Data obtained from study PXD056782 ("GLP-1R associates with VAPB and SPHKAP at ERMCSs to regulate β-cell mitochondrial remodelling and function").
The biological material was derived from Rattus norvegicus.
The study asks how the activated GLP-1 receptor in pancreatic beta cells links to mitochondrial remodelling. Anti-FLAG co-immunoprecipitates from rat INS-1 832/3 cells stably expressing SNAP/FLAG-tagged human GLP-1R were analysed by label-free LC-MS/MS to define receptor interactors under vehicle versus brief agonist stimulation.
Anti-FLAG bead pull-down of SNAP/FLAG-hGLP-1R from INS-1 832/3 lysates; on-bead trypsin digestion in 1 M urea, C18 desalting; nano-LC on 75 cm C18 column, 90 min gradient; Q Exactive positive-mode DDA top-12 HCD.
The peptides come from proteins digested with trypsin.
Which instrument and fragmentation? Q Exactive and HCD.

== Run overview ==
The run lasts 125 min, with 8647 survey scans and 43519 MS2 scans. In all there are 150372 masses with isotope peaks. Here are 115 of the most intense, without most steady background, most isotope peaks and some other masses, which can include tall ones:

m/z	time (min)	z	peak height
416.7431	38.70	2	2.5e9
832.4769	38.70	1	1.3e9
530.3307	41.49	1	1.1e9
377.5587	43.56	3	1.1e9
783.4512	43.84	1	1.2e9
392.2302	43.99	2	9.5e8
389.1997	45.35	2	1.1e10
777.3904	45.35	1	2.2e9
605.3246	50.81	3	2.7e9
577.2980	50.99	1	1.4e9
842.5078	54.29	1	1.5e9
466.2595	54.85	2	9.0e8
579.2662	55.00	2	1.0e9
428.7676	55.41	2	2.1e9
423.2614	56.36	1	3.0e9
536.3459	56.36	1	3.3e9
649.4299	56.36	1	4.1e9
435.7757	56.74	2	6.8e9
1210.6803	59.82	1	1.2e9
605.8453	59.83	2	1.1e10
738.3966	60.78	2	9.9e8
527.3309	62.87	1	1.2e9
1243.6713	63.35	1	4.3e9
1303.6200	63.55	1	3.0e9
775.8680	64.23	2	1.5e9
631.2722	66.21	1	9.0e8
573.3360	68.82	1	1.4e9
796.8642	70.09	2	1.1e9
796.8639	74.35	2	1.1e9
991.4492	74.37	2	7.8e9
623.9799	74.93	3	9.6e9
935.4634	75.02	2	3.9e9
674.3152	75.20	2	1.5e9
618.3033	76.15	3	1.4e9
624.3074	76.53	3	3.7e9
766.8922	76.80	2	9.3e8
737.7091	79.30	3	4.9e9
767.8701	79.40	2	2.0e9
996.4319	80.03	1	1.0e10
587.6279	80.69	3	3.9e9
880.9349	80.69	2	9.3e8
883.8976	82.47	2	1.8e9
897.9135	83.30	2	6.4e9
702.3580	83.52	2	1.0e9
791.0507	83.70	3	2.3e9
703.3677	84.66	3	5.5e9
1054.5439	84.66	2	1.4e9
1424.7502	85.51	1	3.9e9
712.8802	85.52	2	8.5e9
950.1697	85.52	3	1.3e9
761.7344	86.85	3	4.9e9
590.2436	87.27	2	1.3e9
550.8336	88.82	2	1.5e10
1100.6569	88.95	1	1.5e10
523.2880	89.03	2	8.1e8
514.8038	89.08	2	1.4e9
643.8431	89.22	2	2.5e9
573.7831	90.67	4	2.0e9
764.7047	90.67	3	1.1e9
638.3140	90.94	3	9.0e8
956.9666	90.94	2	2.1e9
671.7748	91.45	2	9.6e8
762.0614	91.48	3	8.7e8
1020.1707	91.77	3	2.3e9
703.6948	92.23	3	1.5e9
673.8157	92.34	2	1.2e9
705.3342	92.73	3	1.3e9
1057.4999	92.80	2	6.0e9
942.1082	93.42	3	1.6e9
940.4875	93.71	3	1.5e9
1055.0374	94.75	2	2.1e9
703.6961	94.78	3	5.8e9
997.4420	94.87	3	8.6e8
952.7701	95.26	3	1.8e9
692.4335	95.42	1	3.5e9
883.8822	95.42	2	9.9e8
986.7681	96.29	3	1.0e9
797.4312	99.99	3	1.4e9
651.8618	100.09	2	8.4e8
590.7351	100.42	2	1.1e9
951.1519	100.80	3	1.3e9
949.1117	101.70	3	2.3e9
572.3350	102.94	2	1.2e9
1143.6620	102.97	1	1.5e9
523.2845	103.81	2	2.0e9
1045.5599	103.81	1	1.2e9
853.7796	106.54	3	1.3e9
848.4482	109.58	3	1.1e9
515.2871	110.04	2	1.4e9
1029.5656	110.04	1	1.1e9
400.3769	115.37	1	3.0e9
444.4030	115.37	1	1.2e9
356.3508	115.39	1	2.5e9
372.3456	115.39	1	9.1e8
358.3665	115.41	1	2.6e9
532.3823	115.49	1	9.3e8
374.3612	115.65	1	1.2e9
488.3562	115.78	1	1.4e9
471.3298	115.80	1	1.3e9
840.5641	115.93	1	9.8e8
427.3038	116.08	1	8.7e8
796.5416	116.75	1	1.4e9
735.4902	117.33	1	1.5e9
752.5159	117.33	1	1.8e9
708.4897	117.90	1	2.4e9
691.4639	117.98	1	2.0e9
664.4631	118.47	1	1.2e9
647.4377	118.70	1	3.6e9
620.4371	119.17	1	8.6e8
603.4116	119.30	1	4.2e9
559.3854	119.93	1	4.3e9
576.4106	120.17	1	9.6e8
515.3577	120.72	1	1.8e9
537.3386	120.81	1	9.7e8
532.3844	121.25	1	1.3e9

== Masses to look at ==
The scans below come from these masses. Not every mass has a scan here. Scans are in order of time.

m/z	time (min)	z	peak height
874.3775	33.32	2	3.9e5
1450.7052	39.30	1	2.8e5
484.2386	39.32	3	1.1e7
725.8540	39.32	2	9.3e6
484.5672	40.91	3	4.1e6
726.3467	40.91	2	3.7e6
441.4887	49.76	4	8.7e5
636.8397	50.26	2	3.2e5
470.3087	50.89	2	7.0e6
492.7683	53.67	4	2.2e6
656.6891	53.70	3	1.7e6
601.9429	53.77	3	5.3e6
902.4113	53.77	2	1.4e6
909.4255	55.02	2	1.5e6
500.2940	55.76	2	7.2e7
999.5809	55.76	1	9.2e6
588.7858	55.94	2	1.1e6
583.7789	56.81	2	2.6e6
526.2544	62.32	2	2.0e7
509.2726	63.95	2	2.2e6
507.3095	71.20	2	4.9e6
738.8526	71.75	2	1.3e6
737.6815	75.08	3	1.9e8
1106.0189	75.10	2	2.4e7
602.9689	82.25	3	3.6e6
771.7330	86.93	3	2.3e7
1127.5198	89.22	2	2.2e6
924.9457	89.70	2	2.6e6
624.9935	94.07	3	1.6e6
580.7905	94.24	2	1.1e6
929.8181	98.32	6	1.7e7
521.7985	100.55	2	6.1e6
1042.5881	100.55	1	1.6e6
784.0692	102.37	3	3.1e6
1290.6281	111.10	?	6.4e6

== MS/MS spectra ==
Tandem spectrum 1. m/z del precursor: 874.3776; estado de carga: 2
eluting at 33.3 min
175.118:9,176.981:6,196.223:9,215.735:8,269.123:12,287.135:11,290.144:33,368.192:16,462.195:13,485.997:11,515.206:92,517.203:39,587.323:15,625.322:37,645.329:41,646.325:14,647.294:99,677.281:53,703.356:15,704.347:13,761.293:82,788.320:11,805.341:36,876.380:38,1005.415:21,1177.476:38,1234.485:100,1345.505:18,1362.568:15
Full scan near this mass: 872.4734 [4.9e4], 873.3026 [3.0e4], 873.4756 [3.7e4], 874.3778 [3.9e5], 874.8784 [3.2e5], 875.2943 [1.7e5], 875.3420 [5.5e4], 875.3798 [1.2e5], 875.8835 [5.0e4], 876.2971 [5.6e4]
Putative peptide: VGAGTQGGDEAQSQGDDR [0.99]
Peak assignments:
175.118 y1+
269.123 internal GTQ-H2O
287.135 internal GTQ
290.144 y2+
368.192 b5-H2O+
462.195 y4+
677.281 y6+
788.320 y7-NH3+
805.341 y7+
876.380 y8+
1005.415 y9+
1177.476 y11+
1234.485 y12+
1345.505 y13-NH3+
1362.568 y13+

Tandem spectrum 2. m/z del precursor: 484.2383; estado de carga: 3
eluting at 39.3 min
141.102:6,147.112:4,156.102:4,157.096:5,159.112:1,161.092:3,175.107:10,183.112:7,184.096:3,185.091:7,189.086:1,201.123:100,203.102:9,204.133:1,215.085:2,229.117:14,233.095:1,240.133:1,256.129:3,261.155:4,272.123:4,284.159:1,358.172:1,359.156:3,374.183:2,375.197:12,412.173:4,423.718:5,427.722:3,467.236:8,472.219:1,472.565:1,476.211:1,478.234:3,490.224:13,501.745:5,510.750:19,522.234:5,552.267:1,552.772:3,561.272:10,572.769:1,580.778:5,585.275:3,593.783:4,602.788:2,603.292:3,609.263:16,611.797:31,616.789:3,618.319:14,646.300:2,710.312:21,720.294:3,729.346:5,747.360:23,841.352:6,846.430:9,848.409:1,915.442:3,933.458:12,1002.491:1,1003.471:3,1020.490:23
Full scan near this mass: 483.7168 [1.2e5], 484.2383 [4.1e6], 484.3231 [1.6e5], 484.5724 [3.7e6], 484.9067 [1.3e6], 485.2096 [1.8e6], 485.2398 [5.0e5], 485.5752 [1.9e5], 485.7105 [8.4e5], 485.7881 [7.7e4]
Putative peptide: DLTTSSVEKDNGGK [0.99]
Peak assignments:
147.112 y1+
161.092 internal TS-CO
175.107 internal TT-CO
185.091 internal TT-H2O
189.086 internal TS
201.123 a2+
203.102 internal TT
204.133 y2+
229.117 b2+
261.155 y3+
358.172 y4-NH3+
374.183 y7++
375.197 y4+
423.718 y8++
467.236 y9++
478.234 precursor-H2O+++
490.224 y5+
501.745 y10-H2O++
510.750 y10++
552.267 y11-H2O++
561.272 y11++
602.788 y12-H2O++
603.292 y12-H2O++ isotope
611.797 y12++
618.319 y6+
729.346 y7-H2O+
747.360 y7+
846.430 y8+
915.442 y9-H2O+
933.458 y9+
1003.471 y10-NH3+
1020.490 y10+

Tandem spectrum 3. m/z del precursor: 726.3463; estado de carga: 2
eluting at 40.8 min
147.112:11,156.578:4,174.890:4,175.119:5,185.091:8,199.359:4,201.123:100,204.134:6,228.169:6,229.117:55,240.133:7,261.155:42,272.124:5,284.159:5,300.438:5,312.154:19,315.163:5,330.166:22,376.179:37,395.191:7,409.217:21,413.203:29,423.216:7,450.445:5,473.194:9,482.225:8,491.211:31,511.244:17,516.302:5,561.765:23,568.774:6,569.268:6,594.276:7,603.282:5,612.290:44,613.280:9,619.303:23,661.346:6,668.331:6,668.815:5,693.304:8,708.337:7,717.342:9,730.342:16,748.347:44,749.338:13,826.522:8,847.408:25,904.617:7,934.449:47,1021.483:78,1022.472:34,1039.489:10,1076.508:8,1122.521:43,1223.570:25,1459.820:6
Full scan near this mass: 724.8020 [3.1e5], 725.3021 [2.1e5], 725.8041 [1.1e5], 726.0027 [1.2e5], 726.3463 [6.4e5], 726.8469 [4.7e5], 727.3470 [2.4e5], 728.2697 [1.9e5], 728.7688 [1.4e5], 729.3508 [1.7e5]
Compared with scan 2, the neutral mass is about 0.98 Da heavier. Shared peaks include scan 2's b2+, y1+, y2+ and y3+. Moved by the same mass: scan 2's y4+ to 376.179, y5+ to 491.211, y6+ to 619.303, y7+ to 748.347, y8+ to 847.408.
Putative peptide: DLTTSSVEKDN(+0.98)GGK [0.99]
Peak assignments:
147.112 y1+
201.123 a2+
204.134 y2+
229.117 b2+
261.155 y3+
312.154 b3-H2O+
330.166 b3+
376.179 y4+
413.203 b4-H2O+
473.194 y5-H2O+
491.211 y5+
511.244 y10++
561.765 y11++
603.282 y12-H2O++
612.290 y12++
619.303 y6+
717.342 precursor-H2O++
730.342 y7-H2O+
748.347 y7+
847.408 y8+
934.449 y9+
1021.483 y10+
1076.508 b10+
1122.521 y11+
1223.570 y12+

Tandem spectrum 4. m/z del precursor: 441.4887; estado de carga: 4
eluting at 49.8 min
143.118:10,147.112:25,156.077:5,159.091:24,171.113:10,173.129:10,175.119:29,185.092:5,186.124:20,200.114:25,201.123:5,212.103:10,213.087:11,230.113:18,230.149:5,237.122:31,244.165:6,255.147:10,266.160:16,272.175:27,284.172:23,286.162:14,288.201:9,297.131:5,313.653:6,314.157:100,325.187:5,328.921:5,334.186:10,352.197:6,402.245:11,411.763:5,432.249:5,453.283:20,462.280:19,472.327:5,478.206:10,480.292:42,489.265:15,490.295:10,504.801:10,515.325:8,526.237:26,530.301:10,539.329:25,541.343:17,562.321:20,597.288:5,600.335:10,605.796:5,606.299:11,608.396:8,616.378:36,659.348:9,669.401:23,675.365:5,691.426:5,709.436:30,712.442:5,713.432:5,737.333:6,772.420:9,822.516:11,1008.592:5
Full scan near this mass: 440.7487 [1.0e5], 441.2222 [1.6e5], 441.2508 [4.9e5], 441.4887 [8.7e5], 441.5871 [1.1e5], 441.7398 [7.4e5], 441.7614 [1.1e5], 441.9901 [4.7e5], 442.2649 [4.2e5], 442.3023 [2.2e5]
Putative peptide: (+43.01)-RNPDTQWITKPVHK [0.90]
Peak assignments:
147.112 y1+
159.091 Imm-W
200.114 b1+
266.160 y2-H2O+
284.172 y2+
286.162 a2+
297.131 b2-NH3+
314.157 b2+
334.186 internal PVH
411.763 y7++
462.280 y4-H2O+
480.292 y4+
504.801 y8++
526.237 b4+
691.426 y6-H2O+
709.436 y6+
737.333 b6-H2O+
822.516 y7+
1008.592 y8+

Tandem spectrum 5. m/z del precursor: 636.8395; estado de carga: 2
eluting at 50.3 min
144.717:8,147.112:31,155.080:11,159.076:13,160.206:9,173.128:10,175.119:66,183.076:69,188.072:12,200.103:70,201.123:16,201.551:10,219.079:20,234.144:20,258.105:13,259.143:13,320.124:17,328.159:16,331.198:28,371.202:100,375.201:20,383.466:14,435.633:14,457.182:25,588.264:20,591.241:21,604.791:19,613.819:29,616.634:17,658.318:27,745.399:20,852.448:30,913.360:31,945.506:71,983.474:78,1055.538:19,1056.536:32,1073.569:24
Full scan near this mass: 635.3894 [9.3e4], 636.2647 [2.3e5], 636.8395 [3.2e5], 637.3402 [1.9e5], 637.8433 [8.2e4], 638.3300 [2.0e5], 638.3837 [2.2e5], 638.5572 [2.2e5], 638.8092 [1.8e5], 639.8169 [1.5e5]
Putative peptide: AQQSLNFIHSK [0.99]
Peak assignments:
147.112 y1+
173.128 internal SL-CO
183.076 b2-NH3+
200.103 b2+
201.123 internal SL
234.144 y2+
328.159 b3+
371.202 y3+
375.201 internal LNF
745.399 y6+
945.506 y8+
1056.536 y9-NH3+
1073.569 y9+

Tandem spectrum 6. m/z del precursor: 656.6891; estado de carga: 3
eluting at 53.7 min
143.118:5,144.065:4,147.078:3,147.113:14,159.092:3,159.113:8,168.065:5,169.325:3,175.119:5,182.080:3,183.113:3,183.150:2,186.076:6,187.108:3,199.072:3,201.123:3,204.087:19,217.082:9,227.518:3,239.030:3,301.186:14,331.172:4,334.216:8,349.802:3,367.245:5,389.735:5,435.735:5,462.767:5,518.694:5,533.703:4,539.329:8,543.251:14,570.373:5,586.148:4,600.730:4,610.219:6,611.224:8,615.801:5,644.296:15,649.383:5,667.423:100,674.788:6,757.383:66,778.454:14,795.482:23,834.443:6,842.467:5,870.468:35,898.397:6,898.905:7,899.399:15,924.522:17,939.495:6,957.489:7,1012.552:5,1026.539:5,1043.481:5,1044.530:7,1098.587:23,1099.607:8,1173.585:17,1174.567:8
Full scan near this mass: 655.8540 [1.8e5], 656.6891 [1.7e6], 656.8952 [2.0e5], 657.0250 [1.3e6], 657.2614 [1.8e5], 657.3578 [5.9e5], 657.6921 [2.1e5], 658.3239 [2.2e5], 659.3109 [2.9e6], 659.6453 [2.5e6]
Putative peptide: SSRPDTLLSSEQPLRPGK [0.99]
Peak assignments:
147.078 a2+
147.113 y1+
183.113 internal LS-H2O
187.108 y2-NH3+
199.072 internal DT-H2O
201.123 internal LS
217.082 internal DT
301.186 y3+
331.172 b3+
334.216 y6++
367.245 internal PLR
389.735 y7-NH3++
435.735 b8++
462.767 y8++
543.251 b5+
570.373 y5+
644.296 b6+
667.423 y6+
757.383 b7+
778.454 y7-NH3+
795.482 y7+
834.443 b15++
842.467 a8+
870.468 b8+
924.522 y8+
939.495 b9-H2O+
957.489 b9+
1044.530 b10+
1098.587 y10+
1173.585 b11+

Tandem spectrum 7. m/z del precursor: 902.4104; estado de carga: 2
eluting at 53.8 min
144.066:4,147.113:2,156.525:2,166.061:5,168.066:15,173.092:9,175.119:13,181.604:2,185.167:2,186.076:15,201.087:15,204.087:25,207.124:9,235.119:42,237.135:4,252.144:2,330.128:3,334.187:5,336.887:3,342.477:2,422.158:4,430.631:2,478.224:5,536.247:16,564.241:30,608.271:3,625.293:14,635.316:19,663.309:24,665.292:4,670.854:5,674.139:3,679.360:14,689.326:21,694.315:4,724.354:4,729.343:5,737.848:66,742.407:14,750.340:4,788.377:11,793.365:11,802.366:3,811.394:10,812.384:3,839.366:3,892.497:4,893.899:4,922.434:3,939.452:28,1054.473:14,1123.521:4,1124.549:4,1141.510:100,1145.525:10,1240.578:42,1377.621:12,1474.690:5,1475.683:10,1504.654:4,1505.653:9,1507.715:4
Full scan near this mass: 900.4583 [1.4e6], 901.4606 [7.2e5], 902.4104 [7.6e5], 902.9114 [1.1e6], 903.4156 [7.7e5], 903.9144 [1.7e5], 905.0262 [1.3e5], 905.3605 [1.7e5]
Putative peptide: AEEPHVSDQSVFSSER [0.99]
Peak assignments:
173.092 a2+
175.119 y1+
201.087 b2+
207.124 internal PH-CO
235.119 internal PH
237.135 internal HV
330.128 b3+
334.187 internal PHV
478.224 y4+
536.247 a5+
564.241 b5+
608.271 y5-NH3+
625.293 y5+
635.316 a6+
663.309 b6+
689.326 y12++
724.354 y6+
737.848 y13++
750.340 b7+
793.365 y14-H2O++
802.366 y14++
811.394 y7+
893.899 precursor-NH3++
922.434 y8-NH3+
939.452 y8+
1054.473 y9+
1141.510 y10+
1240.578 y11+
1474.690 y13+

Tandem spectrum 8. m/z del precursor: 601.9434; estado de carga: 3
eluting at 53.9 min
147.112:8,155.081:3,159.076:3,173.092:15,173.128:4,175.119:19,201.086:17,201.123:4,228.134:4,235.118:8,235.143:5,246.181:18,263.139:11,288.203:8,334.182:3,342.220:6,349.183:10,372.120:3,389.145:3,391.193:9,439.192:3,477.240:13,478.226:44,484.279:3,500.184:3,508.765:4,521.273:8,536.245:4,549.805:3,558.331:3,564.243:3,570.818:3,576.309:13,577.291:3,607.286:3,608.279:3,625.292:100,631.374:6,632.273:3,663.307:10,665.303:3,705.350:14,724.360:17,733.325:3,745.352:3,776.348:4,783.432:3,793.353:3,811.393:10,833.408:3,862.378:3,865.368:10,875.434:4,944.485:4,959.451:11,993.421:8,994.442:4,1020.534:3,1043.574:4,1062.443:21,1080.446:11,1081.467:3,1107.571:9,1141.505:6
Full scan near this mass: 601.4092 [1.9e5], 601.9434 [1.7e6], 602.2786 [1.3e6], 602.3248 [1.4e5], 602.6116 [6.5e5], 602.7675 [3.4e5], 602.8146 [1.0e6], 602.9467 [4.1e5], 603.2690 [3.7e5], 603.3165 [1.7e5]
The same neutral mass as scan 7, at another charge and at about the same time. The peaks in common include scan 7's b5+, b6+, y1+, y4+, y5+, y6+, y7+ and y10+.
Putative peptide: AEEPHVSDQSVFSSER [0.99]
Peak assignments:
173.092 a2+
175.119 y1+
201.086 b2+
235.118 internal PH
391.193 y3+
439.192 internal HVSD
478.226 y4+
536.245 a5+
564.243 b5+
607.286 y5-H2O+
625.292 y5+
663.307 b6+
724.360 y6+
793.353 y14-H2O++
811.393 y7+
865.368 b8+
993.421 b9+
1062.443 b10-H2O+
1080.446 b10+
1141.505 y10+

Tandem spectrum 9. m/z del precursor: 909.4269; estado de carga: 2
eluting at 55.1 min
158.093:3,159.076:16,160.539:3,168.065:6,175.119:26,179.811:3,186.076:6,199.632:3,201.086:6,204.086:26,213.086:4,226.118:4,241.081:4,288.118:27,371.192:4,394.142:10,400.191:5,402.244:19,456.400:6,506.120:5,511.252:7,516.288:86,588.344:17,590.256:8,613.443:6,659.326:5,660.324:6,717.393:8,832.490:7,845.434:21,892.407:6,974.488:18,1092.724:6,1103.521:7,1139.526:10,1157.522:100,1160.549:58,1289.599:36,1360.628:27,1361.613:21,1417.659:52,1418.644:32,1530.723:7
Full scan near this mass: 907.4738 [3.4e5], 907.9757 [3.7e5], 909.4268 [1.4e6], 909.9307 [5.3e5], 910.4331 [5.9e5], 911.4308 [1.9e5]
Putative peptide: SAELGAEGEEQESVVQR [0.99]
Peak assignments:
158.093 y1-NH3+
159.076 b2+
175.119 y1+
201.086 internal AE
288.118 b3+
371.192 internal AELG
402.244 y3+
511.252 b6-H2O+
588.344 y5+
717.393 y6+
845.434 y7+
974.488 y8+
1103.521 y9+
1160.549 y10+
1289.599 y11+
1360.628 y12+
1417.659 y13+
1530.723 y14+

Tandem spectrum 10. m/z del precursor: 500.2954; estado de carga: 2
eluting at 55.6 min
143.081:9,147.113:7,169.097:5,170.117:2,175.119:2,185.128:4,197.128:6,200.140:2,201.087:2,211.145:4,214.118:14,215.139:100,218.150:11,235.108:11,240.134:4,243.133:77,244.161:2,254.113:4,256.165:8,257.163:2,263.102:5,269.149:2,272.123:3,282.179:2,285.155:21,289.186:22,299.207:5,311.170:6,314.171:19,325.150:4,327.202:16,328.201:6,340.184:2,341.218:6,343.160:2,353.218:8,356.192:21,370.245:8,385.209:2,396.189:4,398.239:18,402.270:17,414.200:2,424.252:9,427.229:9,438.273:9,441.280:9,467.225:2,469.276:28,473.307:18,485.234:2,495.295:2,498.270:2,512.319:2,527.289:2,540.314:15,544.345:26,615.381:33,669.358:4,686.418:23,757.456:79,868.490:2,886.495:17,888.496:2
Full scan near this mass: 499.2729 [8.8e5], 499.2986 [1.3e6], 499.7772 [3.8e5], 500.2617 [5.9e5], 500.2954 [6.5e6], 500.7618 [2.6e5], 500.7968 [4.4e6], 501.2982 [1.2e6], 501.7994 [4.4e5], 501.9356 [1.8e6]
Putative peptide: LEAAAAALAAK [0.99]
Peak assignments:
143.081 internal AA
147.113 y1+
185.128 internal AL
200.140 y2-H2O+
201.087 internal EA
214.118 internal AAA
215.139 a2+
218.150 y2+
243.133 b2+
254.113 internal EAA-H2O
256.165 internal AAL
272.123 internal EAA
285.155 internal AAAA
289.186 y3+
314.171 b3+
327.202 internal AAAL
343.160 internal EAAA
385.209 b4+
402.270 y4+
473.307 y5+
544.345 y6+
615.381 y7+
686.418 y8+
757.456 y9+
868.490 y10-H2O+
886.495 y10+

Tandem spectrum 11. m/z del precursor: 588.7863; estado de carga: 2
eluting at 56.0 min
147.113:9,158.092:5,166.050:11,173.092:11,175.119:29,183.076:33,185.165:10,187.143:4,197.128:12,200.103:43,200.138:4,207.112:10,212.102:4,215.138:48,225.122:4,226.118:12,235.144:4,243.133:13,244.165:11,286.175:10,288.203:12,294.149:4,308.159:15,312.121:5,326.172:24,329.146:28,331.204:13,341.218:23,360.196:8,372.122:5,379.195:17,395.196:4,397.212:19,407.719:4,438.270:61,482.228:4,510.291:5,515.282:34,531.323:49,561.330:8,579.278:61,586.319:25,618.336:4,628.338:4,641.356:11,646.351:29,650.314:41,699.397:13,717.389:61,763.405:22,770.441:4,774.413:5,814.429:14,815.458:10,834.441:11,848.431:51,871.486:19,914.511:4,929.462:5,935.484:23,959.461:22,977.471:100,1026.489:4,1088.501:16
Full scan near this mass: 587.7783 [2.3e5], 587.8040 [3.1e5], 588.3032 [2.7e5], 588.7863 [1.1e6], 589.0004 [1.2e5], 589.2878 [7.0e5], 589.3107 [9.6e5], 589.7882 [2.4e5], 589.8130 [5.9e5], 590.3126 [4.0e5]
Putative peptide: AQEMADSLGVR [0.99]
Peak assignments:
158.092 y1-NH3+
175.119 y1+
183.076 b2-NH3+
200.103 b2+
312.121 b3-NH3+
329.146 b3+
331.204 y3+
531.323 y5+
628.338 y6-H2O+
646.351 y6+
717.389 y7+
848.431 y8+
959.461 y9-H2O+
977.471 y9+
1088.501 y10-NH3+

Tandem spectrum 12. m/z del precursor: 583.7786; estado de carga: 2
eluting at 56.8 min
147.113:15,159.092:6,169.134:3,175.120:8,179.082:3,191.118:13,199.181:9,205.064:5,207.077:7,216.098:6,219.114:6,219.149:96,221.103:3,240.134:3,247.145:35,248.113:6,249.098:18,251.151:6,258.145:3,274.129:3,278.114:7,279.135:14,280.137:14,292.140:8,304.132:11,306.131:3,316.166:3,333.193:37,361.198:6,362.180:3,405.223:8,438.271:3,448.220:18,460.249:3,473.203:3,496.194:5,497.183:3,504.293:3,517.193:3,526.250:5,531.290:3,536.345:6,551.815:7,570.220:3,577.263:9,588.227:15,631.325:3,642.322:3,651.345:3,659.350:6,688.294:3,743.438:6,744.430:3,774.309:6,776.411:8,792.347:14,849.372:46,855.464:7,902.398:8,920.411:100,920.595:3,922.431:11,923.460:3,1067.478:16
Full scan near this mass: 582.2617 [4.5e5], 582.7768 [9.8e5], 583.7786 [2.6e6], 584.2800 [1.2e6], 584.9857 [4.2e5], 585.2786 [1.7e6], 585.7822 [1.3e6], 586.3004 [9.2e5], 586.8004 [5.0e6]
Putative peptide: VFAGSQEDWK [0.99]
Peak assignments:
147.113 y1+
159.092 Imm-W
191.118 internal FA-CO
216.098 internal SQ
219.114 internal FA
219.149 a2+
247.145 b2+
316.166 y2-NH3+
333.193 y2+
448.220 y3+
577.263 y4+
688.294 y5-NH3+
792.347 y6+
849.372 y7+
902.398 y8-H2O+
920.411 y8+
1067.478 y9+

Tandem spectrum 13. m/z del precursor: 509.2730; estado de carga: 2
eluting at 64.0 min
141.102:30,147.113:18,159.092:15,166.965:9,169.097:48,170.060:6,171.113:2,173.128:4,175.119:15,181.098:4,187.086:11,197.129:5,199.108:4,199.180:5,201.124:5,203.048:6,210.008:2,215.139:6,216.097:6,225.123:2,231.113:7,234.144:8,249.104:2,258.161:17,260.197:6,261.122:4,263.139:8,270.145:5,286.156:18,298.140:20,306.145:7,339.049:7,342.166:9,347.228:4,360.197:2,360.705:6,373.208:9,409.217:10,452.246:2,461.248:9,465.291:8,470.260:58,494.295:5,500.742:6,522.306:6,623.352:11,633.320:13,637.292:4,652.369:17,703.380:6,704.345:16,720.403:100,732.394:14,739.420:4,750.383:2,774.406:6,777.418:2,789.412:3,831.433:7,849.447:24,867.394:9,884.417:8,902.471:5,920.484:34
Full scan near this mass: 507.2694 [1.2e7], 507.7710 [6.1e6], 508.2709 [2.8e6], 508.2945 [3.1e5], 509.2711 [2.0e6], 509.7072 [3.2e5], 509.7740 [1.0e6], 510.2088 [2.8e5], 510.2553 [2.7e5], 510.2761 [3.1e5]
Putative peptide: PAEPTLSFR [0.99]
Peak assignments:
141.102 a2+
169.097 b2+
171.113 internal PT-CO
173.128 internal LS-CO
175.119 y1+
181.098 internal PT-H2O
197.129 internal TL-H2O
199.108 internal PT
201.124 internal LS
215.139 internal TL
270.145 a3+
298.140 b3+
360.705 y6++
409.217 y3+
522.306 y4+
623.352 y5+
703.380 y6-NH3+
720.403 y6+
831.433 y7-H2O+
849.447 y7+
902.471 y8-H2O+
920.484 y8+

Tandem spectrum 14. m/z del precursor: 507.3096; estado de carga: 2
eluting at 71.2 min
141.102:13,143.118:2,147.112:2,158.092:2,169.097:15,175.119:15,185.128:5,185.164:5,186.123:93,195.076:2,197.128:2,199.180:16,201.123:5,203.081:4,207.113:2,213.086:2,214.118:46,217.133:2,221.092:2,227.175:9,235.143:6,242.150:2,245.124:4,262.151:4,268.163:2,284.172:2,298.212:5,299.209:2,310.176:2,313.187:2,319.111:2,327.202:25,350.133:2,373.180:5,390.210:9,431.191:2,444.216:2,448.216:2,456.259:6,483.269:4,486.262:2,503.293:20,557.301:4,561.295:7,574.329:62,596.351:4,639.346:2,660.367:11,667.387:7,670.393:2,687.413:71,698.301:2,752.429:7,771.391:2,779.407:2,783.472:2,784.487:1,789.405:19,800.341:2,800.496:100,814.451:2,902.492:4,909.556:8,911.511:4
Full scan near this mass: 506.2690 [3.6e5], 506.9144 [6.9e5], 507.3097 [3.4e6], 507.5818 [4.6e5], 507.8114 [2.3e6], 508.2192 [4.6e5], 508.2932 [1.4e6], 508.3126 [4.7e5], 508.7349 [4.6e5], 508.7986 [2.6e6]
Putative peptide: NVLLALQSR [0.99]
Peak assignments:
158.092 y1-NH3+
175.119 y1+
185.128 internal LA
186.123 a2+
214.118 b2+
242.150 internal LQ
245.124 y2-NH3+
262.151 y2+
298.212 internal LLA
299.209 a3+
310.176 b3-NH3+
313.187 internal ALQ
327.202 b3+
373.180 y3-NH3+
390.210 y3+
486.262 y4-NH3+
503.293 y4+
557.301 y5-NH3+
574.329 y5+
670.393 y6-NH3+
687.413 y6+
783.472 y7-NH3+
800.496 y7+
Probably mixed in: LLEVLSGER [z=2] - b2+ 227.175, y4+ 448.216, y5+ 561.295, y6+ 660.367, y7+ 789.405, y8+ 902.492

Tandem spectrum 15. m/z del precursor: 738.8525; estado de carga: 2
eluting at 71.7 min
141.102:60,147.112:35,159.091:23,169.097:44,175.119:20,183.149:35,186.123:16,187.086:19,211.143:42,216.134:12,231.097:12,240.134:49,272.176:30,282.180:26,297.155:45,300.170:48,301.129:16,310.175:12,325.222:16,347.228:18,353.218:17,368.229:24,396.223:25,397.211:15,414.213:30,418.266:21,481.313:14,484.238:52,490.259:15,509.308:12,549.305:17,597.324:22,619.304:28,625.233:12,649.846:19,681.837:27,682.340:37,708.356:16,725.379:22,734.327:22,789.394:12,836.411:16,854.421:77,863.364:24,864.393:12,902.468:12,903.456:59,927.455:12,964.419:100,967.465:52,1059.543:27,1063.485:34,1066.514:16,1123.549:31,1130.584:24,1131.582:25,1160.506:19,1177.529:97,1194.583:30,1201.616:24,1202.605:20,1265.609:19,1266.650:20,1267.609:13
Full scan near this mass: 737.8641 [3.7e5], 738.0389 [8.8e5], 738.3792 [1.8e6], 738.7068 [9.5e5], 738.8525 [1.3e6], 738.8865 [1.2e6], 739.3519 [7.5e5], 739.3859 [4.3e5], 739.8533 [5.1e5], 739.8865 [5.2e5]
Putative peptide: LWNVTEDEVSER [0.99]
Peak assignments:
159.091 Imm-W
175.119 y1+
272.176 a2+
300.170 b2+
414.213 b3+
490.259 y4+
619.304 y5+
734.327 y6+
863.364 y7+
964.419 y8+
1063.485 y9+
1160.506 y10-NH3+
1177.529 y10+

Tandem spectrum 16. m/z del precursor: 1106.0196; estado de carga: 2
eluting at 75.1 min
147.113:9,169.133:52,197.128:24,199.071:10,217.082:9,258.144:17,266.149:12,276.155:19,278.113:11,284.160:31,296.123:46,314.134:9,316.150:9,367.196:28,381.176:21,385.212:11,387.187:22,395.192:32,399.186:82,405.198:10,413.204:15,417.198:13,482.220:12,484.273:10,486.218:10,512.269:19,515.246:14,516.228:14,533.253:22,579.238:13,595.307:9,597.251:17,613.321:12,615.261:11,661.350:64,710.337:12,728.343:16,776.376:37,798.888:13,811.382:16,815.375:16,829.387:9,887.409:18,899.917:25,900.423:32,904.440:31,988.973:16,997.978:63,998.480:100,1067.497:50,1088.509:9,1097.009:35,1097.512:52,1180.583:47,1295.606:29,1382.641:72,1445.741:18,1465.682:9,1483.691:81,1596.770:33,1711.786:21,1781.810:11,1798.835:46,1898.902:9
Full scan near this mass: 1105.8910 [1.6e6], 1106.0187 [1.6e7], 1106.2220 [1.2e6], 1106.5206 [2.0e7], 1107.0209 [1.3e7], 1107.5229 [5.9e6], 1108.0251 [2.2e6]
Putative peptide: ESPVSDLTSDLYQDKQEEK [0.99]
Peak assignments:
147.113 y1+
169.133 internal PV-CO
197.128 internal PV
199.071 b2-H2O+
217.082 b2+
258.144 y2-H2O+
266.149 internal SPV-H2O
276.155 y2+
284.160 internal SPV
296.123 b3-H2O+
314.134 b3+
316.150 internal SDL
387.187 y3-H2O+
395.192 b4-H2O+
399.186 internal PVSD
405.198 y3+
413.204 b4+
417.198 internal SDLT
482.220 b5-H2O+
512.269 internal PVSDL
515.246 y4-H2O+
516.228 y4-NH3+
533.253 y4+
597.251 b6-H2O+
613.321 internal PVSDLT
615.261 b6+
661.350 y5+
710.337 b7-H2O+
728.343 b7+
776.376 y6+
798.888 y13++
811.382 b8-H2O+
829.387 b8+
887.409 y7-NH3+
899.917 y15++
900.423 y15++ isotope
904.440 y7+
988.973 y17-H2O++
997.978 y17++
998.480 y17++ isotope
1067.497 y8+
1097.009 precursor-H2O++
1097.512 precursor-NH3++
1180.583 y9+
1295.606 y10+
1382.641 y11+
1465.682 y12-H2O+
1483.691 y12+
1596.770 y13+
1711.786 y14+
1781.810 y15-NH3+
1798.835 y15+

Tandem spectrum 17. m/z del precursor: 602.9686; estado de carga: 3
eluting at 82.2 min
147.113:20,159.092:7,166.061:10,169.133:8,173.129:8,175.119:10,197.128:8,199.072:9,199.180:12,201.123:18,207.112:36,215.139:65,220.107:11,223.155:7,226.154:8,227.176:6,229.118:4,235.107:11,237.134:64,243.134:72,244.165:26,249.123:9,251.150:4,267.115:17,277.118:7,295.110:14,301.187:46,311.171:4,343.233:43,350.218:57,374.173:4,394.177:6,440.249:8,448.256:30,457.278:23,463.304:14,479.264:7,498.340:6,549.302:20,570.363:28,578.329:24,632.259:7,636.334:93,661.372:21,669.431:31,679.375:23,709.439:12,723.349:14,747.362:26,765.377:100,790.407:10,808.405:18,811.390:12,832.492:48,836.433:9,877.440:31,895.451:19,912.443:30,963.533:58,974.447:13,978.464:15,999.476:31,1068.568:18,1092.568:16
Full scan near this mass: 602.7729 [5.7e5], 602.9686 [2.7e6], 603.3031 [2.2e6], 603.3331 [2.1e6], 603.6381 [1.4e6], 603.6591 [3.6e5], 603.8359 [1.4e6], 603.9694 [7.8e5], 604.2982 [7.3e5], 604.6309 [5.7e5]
Putative peptide: VHILDTESFESTFGPK [0.99]
Peak assignments:
147.113 y1+
199.180 internal IL-CO
201.123 internal LD-CO
207.112 internal SF-CO
223.155 internal HI-CO
226.154 y2-H2O+
227.176 internal IL
229.118 internal LD
235.107 internal SF
237.134 b2+
244.165 y2+
249.123 internal TF
251.150 internal HI
277.118 internal FE
301.187 y3+
350.218 b3+
448.256 y4+
463.304 b4+
479.264 internal HILD
549.302 y5+
578.329 b5+
636.334 y6+
661.372 b6-H2O+
679.375 b6+
747.362 y7-H2O+
765.377 y7+
790.407 b7-H2O+
877.440 b8-H2O+
895.451 b8+
912.443 y8+
999.476 y9+
Probably mixed in: LEMYVLNPVK [z=2] - b2+ 243.134, y3+ 343.233, b3+ 374.173, y4+ 457.278, y5+ 570.363, y6+ 669.431, y7+ 832.492, y8+ 963.533, y9+ 1092.568

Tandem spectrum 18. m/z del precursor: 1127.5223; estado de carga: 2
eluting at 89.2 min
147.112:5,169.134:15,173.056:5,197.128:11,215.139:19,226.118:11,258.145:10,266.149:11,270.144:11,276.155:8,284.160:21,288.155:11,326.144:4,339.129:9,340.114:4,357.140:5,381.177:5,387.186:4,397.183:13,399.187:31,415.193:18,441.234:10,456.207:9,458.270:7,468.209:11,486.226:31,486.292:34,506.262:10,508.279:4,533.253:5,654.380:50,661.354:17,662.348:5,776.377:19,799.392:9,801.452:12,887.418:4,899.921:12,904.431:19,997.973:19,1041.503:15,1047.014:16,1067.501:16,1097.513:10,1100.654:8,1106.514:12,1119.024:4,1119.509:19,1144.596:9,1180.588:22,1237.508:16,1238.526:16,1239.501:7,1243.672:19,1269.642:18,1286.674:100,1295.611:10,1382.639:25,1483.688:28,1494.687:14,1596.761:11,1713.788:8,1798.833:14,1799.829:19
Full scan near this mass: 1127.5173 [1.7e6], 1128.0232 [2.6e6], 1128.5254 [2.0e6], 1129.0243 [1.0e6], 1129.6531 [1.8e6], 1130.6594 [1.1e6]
Relative to scan 16, the neutral mass is about 43.01 Da heavier. The peaks in common include scan 16's y9+, y10+, y11+, y12+, y13+, y15+, y15++ and y17++. Moved by the same mass: scan 16's b3+ to 357.140, b4+ to 456.207.
Putative peptide: (+43.01)-ESPVSDLTSDLYQDKQEEK [0.90]
Peak assignments:
147.112 y1+
173.056 b1+
258.145 y2-H2O+
266.149 internal SPV-H2O
276.155 y2+
284.160 internal SPV
339.129 b3-H2O+
357.140 b3+
387.186 y3-H2O+
399.187 internal PVSD
456.207 b4+
533.253 y4+
661.354 y5+
776.377 y6+
887.418 y7-NH3+
899.921 y15++
904.431 y7+
997.973 y17++
1041.503 y18++
1067.501 y8+
1180.588 y9+
1295.611 y10+
1382.639 y11+
1483.688 y12+
1596.761 y13+
1798.833 y15+
1799.829 y15+ isotope

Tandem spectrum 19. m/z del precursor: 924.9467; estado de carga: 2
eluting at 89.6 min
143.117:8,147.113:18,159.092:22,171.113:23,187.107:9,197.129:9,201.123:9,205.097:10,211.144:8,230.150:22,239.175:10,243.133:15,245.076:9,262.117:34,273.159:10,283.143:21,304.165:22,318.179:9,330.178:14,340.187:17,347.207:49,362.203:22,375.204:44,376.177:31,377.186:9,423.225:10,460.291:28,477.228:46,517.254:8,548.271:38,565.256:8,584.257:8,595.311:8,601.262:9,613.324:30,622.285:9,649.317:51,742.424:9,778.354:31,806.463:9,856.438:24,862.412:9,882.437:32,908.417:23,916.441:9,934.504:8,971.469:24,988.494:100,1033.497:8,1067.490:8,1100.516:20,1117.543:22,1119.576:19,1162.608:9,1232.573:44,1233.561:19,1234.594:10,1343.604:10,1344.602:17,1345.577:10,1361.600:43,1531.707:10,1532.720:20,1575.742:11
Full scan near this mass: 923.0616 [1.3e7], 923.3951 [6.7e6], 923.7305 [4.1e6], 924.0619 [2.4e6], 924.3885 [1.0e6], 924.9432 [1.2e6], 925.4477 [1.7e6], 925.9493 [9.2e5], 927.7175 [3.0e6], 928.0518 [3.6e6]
Putative peptide: LGFGLEDEPLETATKDN [0.99]
Peak assignments:
143.117 a2+
171.113 b2+
205.097 internal GF
211.144 internal PL
230.150 internal TK
243.133 internal LE
245.076 internal ED
262.117 internal GFG
318.179 b3+
340.187 internal EPL
347.207 a4+
375.204 b4+
376.177 y3+
477.228 y4+
548.271 y5+
649.317 y6+
778.354 y7+
916.441 precursor-NH3++
971.469 y9-NH3+
988.494 y9+
1100.516 y10-NH3+
1117.543 y10+
1232.573 y11+
1343.604 y12-H2O+
1344.602 y12-NH3+
1361.600 y12+
1531.707 y14+

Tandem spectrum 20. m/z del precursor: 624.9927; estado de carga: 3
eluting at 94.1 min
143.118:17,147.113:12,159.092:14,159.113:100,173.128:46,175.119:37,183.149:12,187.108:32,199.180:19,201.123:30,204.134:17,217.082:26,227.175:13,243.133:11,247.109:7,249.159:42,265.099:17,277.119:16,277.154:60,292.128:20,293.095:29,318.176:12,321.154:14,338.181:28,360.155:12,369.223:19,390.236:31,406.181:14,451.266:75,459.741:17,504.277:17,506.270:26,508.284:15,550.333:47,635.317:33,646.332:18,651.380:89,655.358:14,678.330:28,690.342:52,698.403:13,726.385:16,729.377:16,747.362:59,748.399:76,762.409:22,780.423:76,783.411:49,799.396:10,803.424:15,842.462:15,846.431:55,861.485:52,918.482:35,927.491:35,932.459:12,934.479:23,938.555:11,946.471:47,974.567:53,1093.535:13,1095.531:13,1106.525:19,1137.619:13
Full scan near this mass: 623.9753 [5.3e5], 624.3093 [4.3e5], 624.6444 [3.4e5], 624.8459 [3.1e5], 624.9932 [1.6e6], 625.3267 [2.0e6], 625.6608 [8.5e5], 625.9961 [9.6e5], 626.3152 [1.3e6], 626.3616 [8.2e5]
Putative peptide: TVLHGFAGYFETVLYR [0.99]
Peak assignments:
173.128 a2+
175.119 y1+
201.123 b2+
292.128 internal AGY
321.154 y2-NH3+
338.181 y2+
451.266 b4+
508.284 b5+
550.333 y4+
651.380 y5+
655.358 b6+
726.385 b7+
762.409 y6-H2O+
780.423 y6+
783.411 b8+
918.482 a9+
927.491 y7+
946.471 b9+
1093.535 b10+

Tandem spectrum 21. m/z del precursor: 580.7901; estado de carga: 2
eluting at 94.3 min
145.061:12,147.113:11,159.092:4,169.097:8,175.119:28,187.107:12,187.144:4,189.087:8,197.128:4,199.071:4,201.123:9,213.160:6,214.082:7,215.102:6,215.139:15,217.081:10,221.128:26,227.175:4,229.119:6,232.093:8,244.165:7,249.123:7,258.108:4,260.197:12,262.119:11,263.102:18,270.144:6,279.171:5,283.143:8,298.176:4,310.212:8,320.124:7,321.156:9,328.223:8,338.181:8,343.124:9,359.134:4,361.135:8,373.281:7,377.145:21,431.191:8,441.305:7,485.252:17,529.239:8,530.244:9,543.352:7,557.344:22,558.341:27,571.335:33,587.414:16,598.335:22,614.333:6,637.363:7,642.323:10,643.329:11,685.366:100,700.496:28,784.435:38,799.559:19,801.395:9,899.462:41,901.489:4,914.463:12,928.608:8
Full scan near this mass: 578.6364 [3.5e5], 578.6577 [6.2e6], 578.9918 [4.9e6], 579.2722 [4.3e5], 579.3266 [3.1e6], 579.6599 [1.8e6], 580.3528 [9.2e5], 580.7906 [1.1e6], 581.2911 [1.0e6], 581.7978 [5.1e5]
Putative peptide: GGFDVSLFYR [0.99]
Peak assignments:
175.119 y1+
262.119 b3+
320.124 internal GFD
321.156 y2-NH3+
338.181 y2+
359.134 b4-H2O+
377.145 b4+
485.252 y3+
598.335 y4+
685.366 y5+
784.435 y6+
899.462 y7+

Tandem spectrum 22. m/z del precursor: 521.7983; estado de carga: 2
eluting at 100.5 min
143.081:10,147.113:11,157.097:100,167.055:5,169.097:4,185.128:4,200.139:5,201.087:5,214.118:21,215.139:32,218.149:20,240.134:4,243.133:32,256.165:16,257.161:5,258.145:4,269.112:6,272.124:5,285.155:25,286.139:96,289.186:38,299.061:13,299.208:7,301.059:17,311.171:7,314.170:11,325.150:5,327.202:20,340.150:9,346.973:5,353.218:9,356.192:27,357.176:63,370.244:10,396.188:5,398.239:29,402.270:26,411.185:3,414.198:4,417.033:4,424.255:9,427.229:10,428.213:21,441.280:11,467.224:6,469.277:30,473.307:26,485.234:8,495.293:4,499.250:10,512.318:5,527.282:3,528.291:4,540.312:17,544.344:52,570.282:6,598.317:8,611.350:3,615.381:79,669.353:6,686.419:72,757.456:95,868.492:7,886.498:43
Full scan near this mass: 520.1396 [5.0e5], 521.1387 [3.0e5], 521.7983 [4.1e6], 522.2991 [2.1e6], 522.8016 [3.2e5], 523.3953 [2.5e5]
Relative to scan 10, the neutral mass is about 43.01 Da heavier. Recurring here: scan 10's y3+, y4+, y5+, y6+, y7+, y8+, y9+ and y10+. Moved by the same mass: scan 10's b2+ to 286.139, b3+ to 357.176, b4+ to 428.213.
Putative peptide: (+43.01)-LEAAAAALAAK [0.90]
Peak assignments:
143.081 internal AA
147.113 y1+
157.097 b1+
185.128 internal AL
200.139 y2-H2O+
201.087 internal EA
214.118 internal AAA
218.149 y2+
256.165 internal AAL
258.145 a2+
272.124 internal EAA
285.155 internal AAAA
286.139 b2+
289.186 y3+
327.202 internal AAAL
357.176 b3+
402.270 y4+
428.213 b4+
473.307 y5+
499.250 b5+
544.344 y6+
570.282 b6+
615.381 y7+
686.419 y8+
757.456 y9+
868.492 y10-H2O+
886.498 y10+

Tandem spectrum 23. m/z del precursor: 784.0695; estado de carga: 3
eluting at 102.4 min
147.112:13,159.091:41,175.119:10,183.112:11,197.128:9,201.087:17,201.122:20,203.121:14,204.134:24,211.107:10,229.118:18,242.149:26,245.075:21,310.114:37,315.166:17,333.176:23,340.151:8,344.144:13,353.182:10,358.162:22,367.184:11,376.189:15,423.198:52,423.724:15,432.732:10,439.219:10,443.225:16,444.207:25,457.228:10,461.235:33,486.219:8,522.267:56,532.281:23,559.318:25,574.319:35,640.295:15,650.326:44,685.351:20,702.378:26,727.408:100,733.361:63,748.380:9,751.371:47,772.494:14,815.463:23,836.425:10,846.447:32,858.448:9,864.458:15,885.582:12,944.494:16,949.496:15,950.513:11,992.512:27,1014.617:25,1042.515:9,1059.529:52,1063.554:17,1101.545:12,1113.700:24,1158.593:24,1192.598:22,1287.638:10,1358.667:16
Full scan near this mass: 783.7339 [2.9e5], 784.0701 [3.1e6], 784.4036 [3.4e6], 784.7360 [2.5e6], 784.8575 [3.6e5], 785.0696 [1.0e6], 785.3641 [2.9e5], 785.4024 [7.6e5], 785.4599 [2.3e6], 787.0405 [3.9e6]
Putative peptide: (+43.01)-EHLVQTLQAEVDELQIQEGK [0.90]
Peak assignments:
147.112 y1+
201.087 internal AE
201.122 internal EV-CO
204.134 y2+
211.107 internal EV-H2O
229.118 internal EV
242.149 internal LQ
245.075 internal DE
310.114 b2+
315.166 y3-H2O+
333.176 y3+
340.151 internal DEL-H2O
344.144 internal EVD
358.162 internal DEL
367.184 b6-H2O++
376.189 b6++
423.198 b3+
423.724 b7-H2O++
432.732 b7++
443.225 y4-H2O+
444.207 y4-NH3+
457.228 internal VDEL
461.235 y4+
486.219 internal DELQ
522.267 b4+
532.281 b9++
574.319 y5+
650.326 b5+
685.351 y6-NH3+
702.378 y6+
733.361 b6-H2O+
751.371 b6+
815.463 y7+
846.447 b7-H2O+
864.458 b7+
944.494 y8+
992.512 b8+
1042.515 y9-NH3+
1059.529 y9+
1063.554 b9+
1158.593 y10+
1192.598 b10+
1287.638 y11+
1358.667 y12+

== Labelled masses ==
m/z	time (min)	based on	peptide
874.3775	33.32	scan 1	VGAGTQGGDEAQSQGDDR
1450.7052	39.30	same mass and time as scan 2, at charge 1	DLTTSSVEKDNGGK
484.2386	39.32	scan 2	DLTTSSVEKDNGGK
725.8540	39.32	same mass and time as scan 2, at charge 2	DLTTSSVEKDNGGK
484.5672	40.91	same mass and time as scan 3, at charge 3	DLTTSSVEKDN(+0.98)GGK
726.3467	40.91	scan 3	DLTTSSVEKDN(+0.98)GGK
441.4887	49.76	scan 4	(+43.01)-RNPDTQWITKPVHK
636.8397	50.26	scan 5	AQQSLNFIHSK
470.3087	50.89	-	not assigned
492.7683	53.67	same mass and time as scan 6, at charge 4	SSRPDTLLSSEQPLRPGK
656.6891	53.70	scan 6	SSRPDTLLSSEQPLRPGK
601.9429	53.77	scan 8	AEEPHVSDQSVFSSER
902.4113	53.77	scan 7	AEEPHVSDQSVFSSER
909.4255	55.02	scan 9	SAELGAEGEEQESVVQR
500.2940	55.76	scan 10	LEAAAAALAAK
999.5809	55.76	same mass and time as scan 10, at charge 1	LEAAAAALAAK
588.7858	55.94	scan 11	AQEMADSLGVR
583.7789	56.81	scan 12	VFAGSQEDWK
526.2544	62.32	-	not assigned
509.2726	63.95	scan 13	PAEPTLSFR
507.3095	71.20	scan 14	NVLLALQSR
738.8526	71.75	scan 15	LWNVTEDEVSER
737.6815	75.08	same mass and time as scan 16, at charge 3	ESPVSDLTSDLYQDKQEEK
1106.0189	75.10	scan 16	ESPVSDLTSDLYQDKQEEK
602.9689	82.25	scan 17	VHILDTESFESTFGPK
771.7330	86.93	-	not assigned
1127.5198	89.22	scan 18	(+43.01)-ESPVSDLTSDLYQDKQEEK
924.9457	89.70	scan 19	LGFGLEDEPLETATKDN
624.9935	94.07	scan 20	TVLHGFAGYFETVLYR
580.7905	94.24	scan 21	GGFDVSLFYR
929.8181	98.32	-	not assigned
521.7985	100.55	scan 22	(+43.01)-LEAAAAALAAK
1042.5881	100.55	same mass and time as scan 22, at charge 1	(+43.01)-LEAAAAALAAK
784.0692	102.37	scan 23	(+43.01)-EHLVQTLQAEVDELQIQEGK
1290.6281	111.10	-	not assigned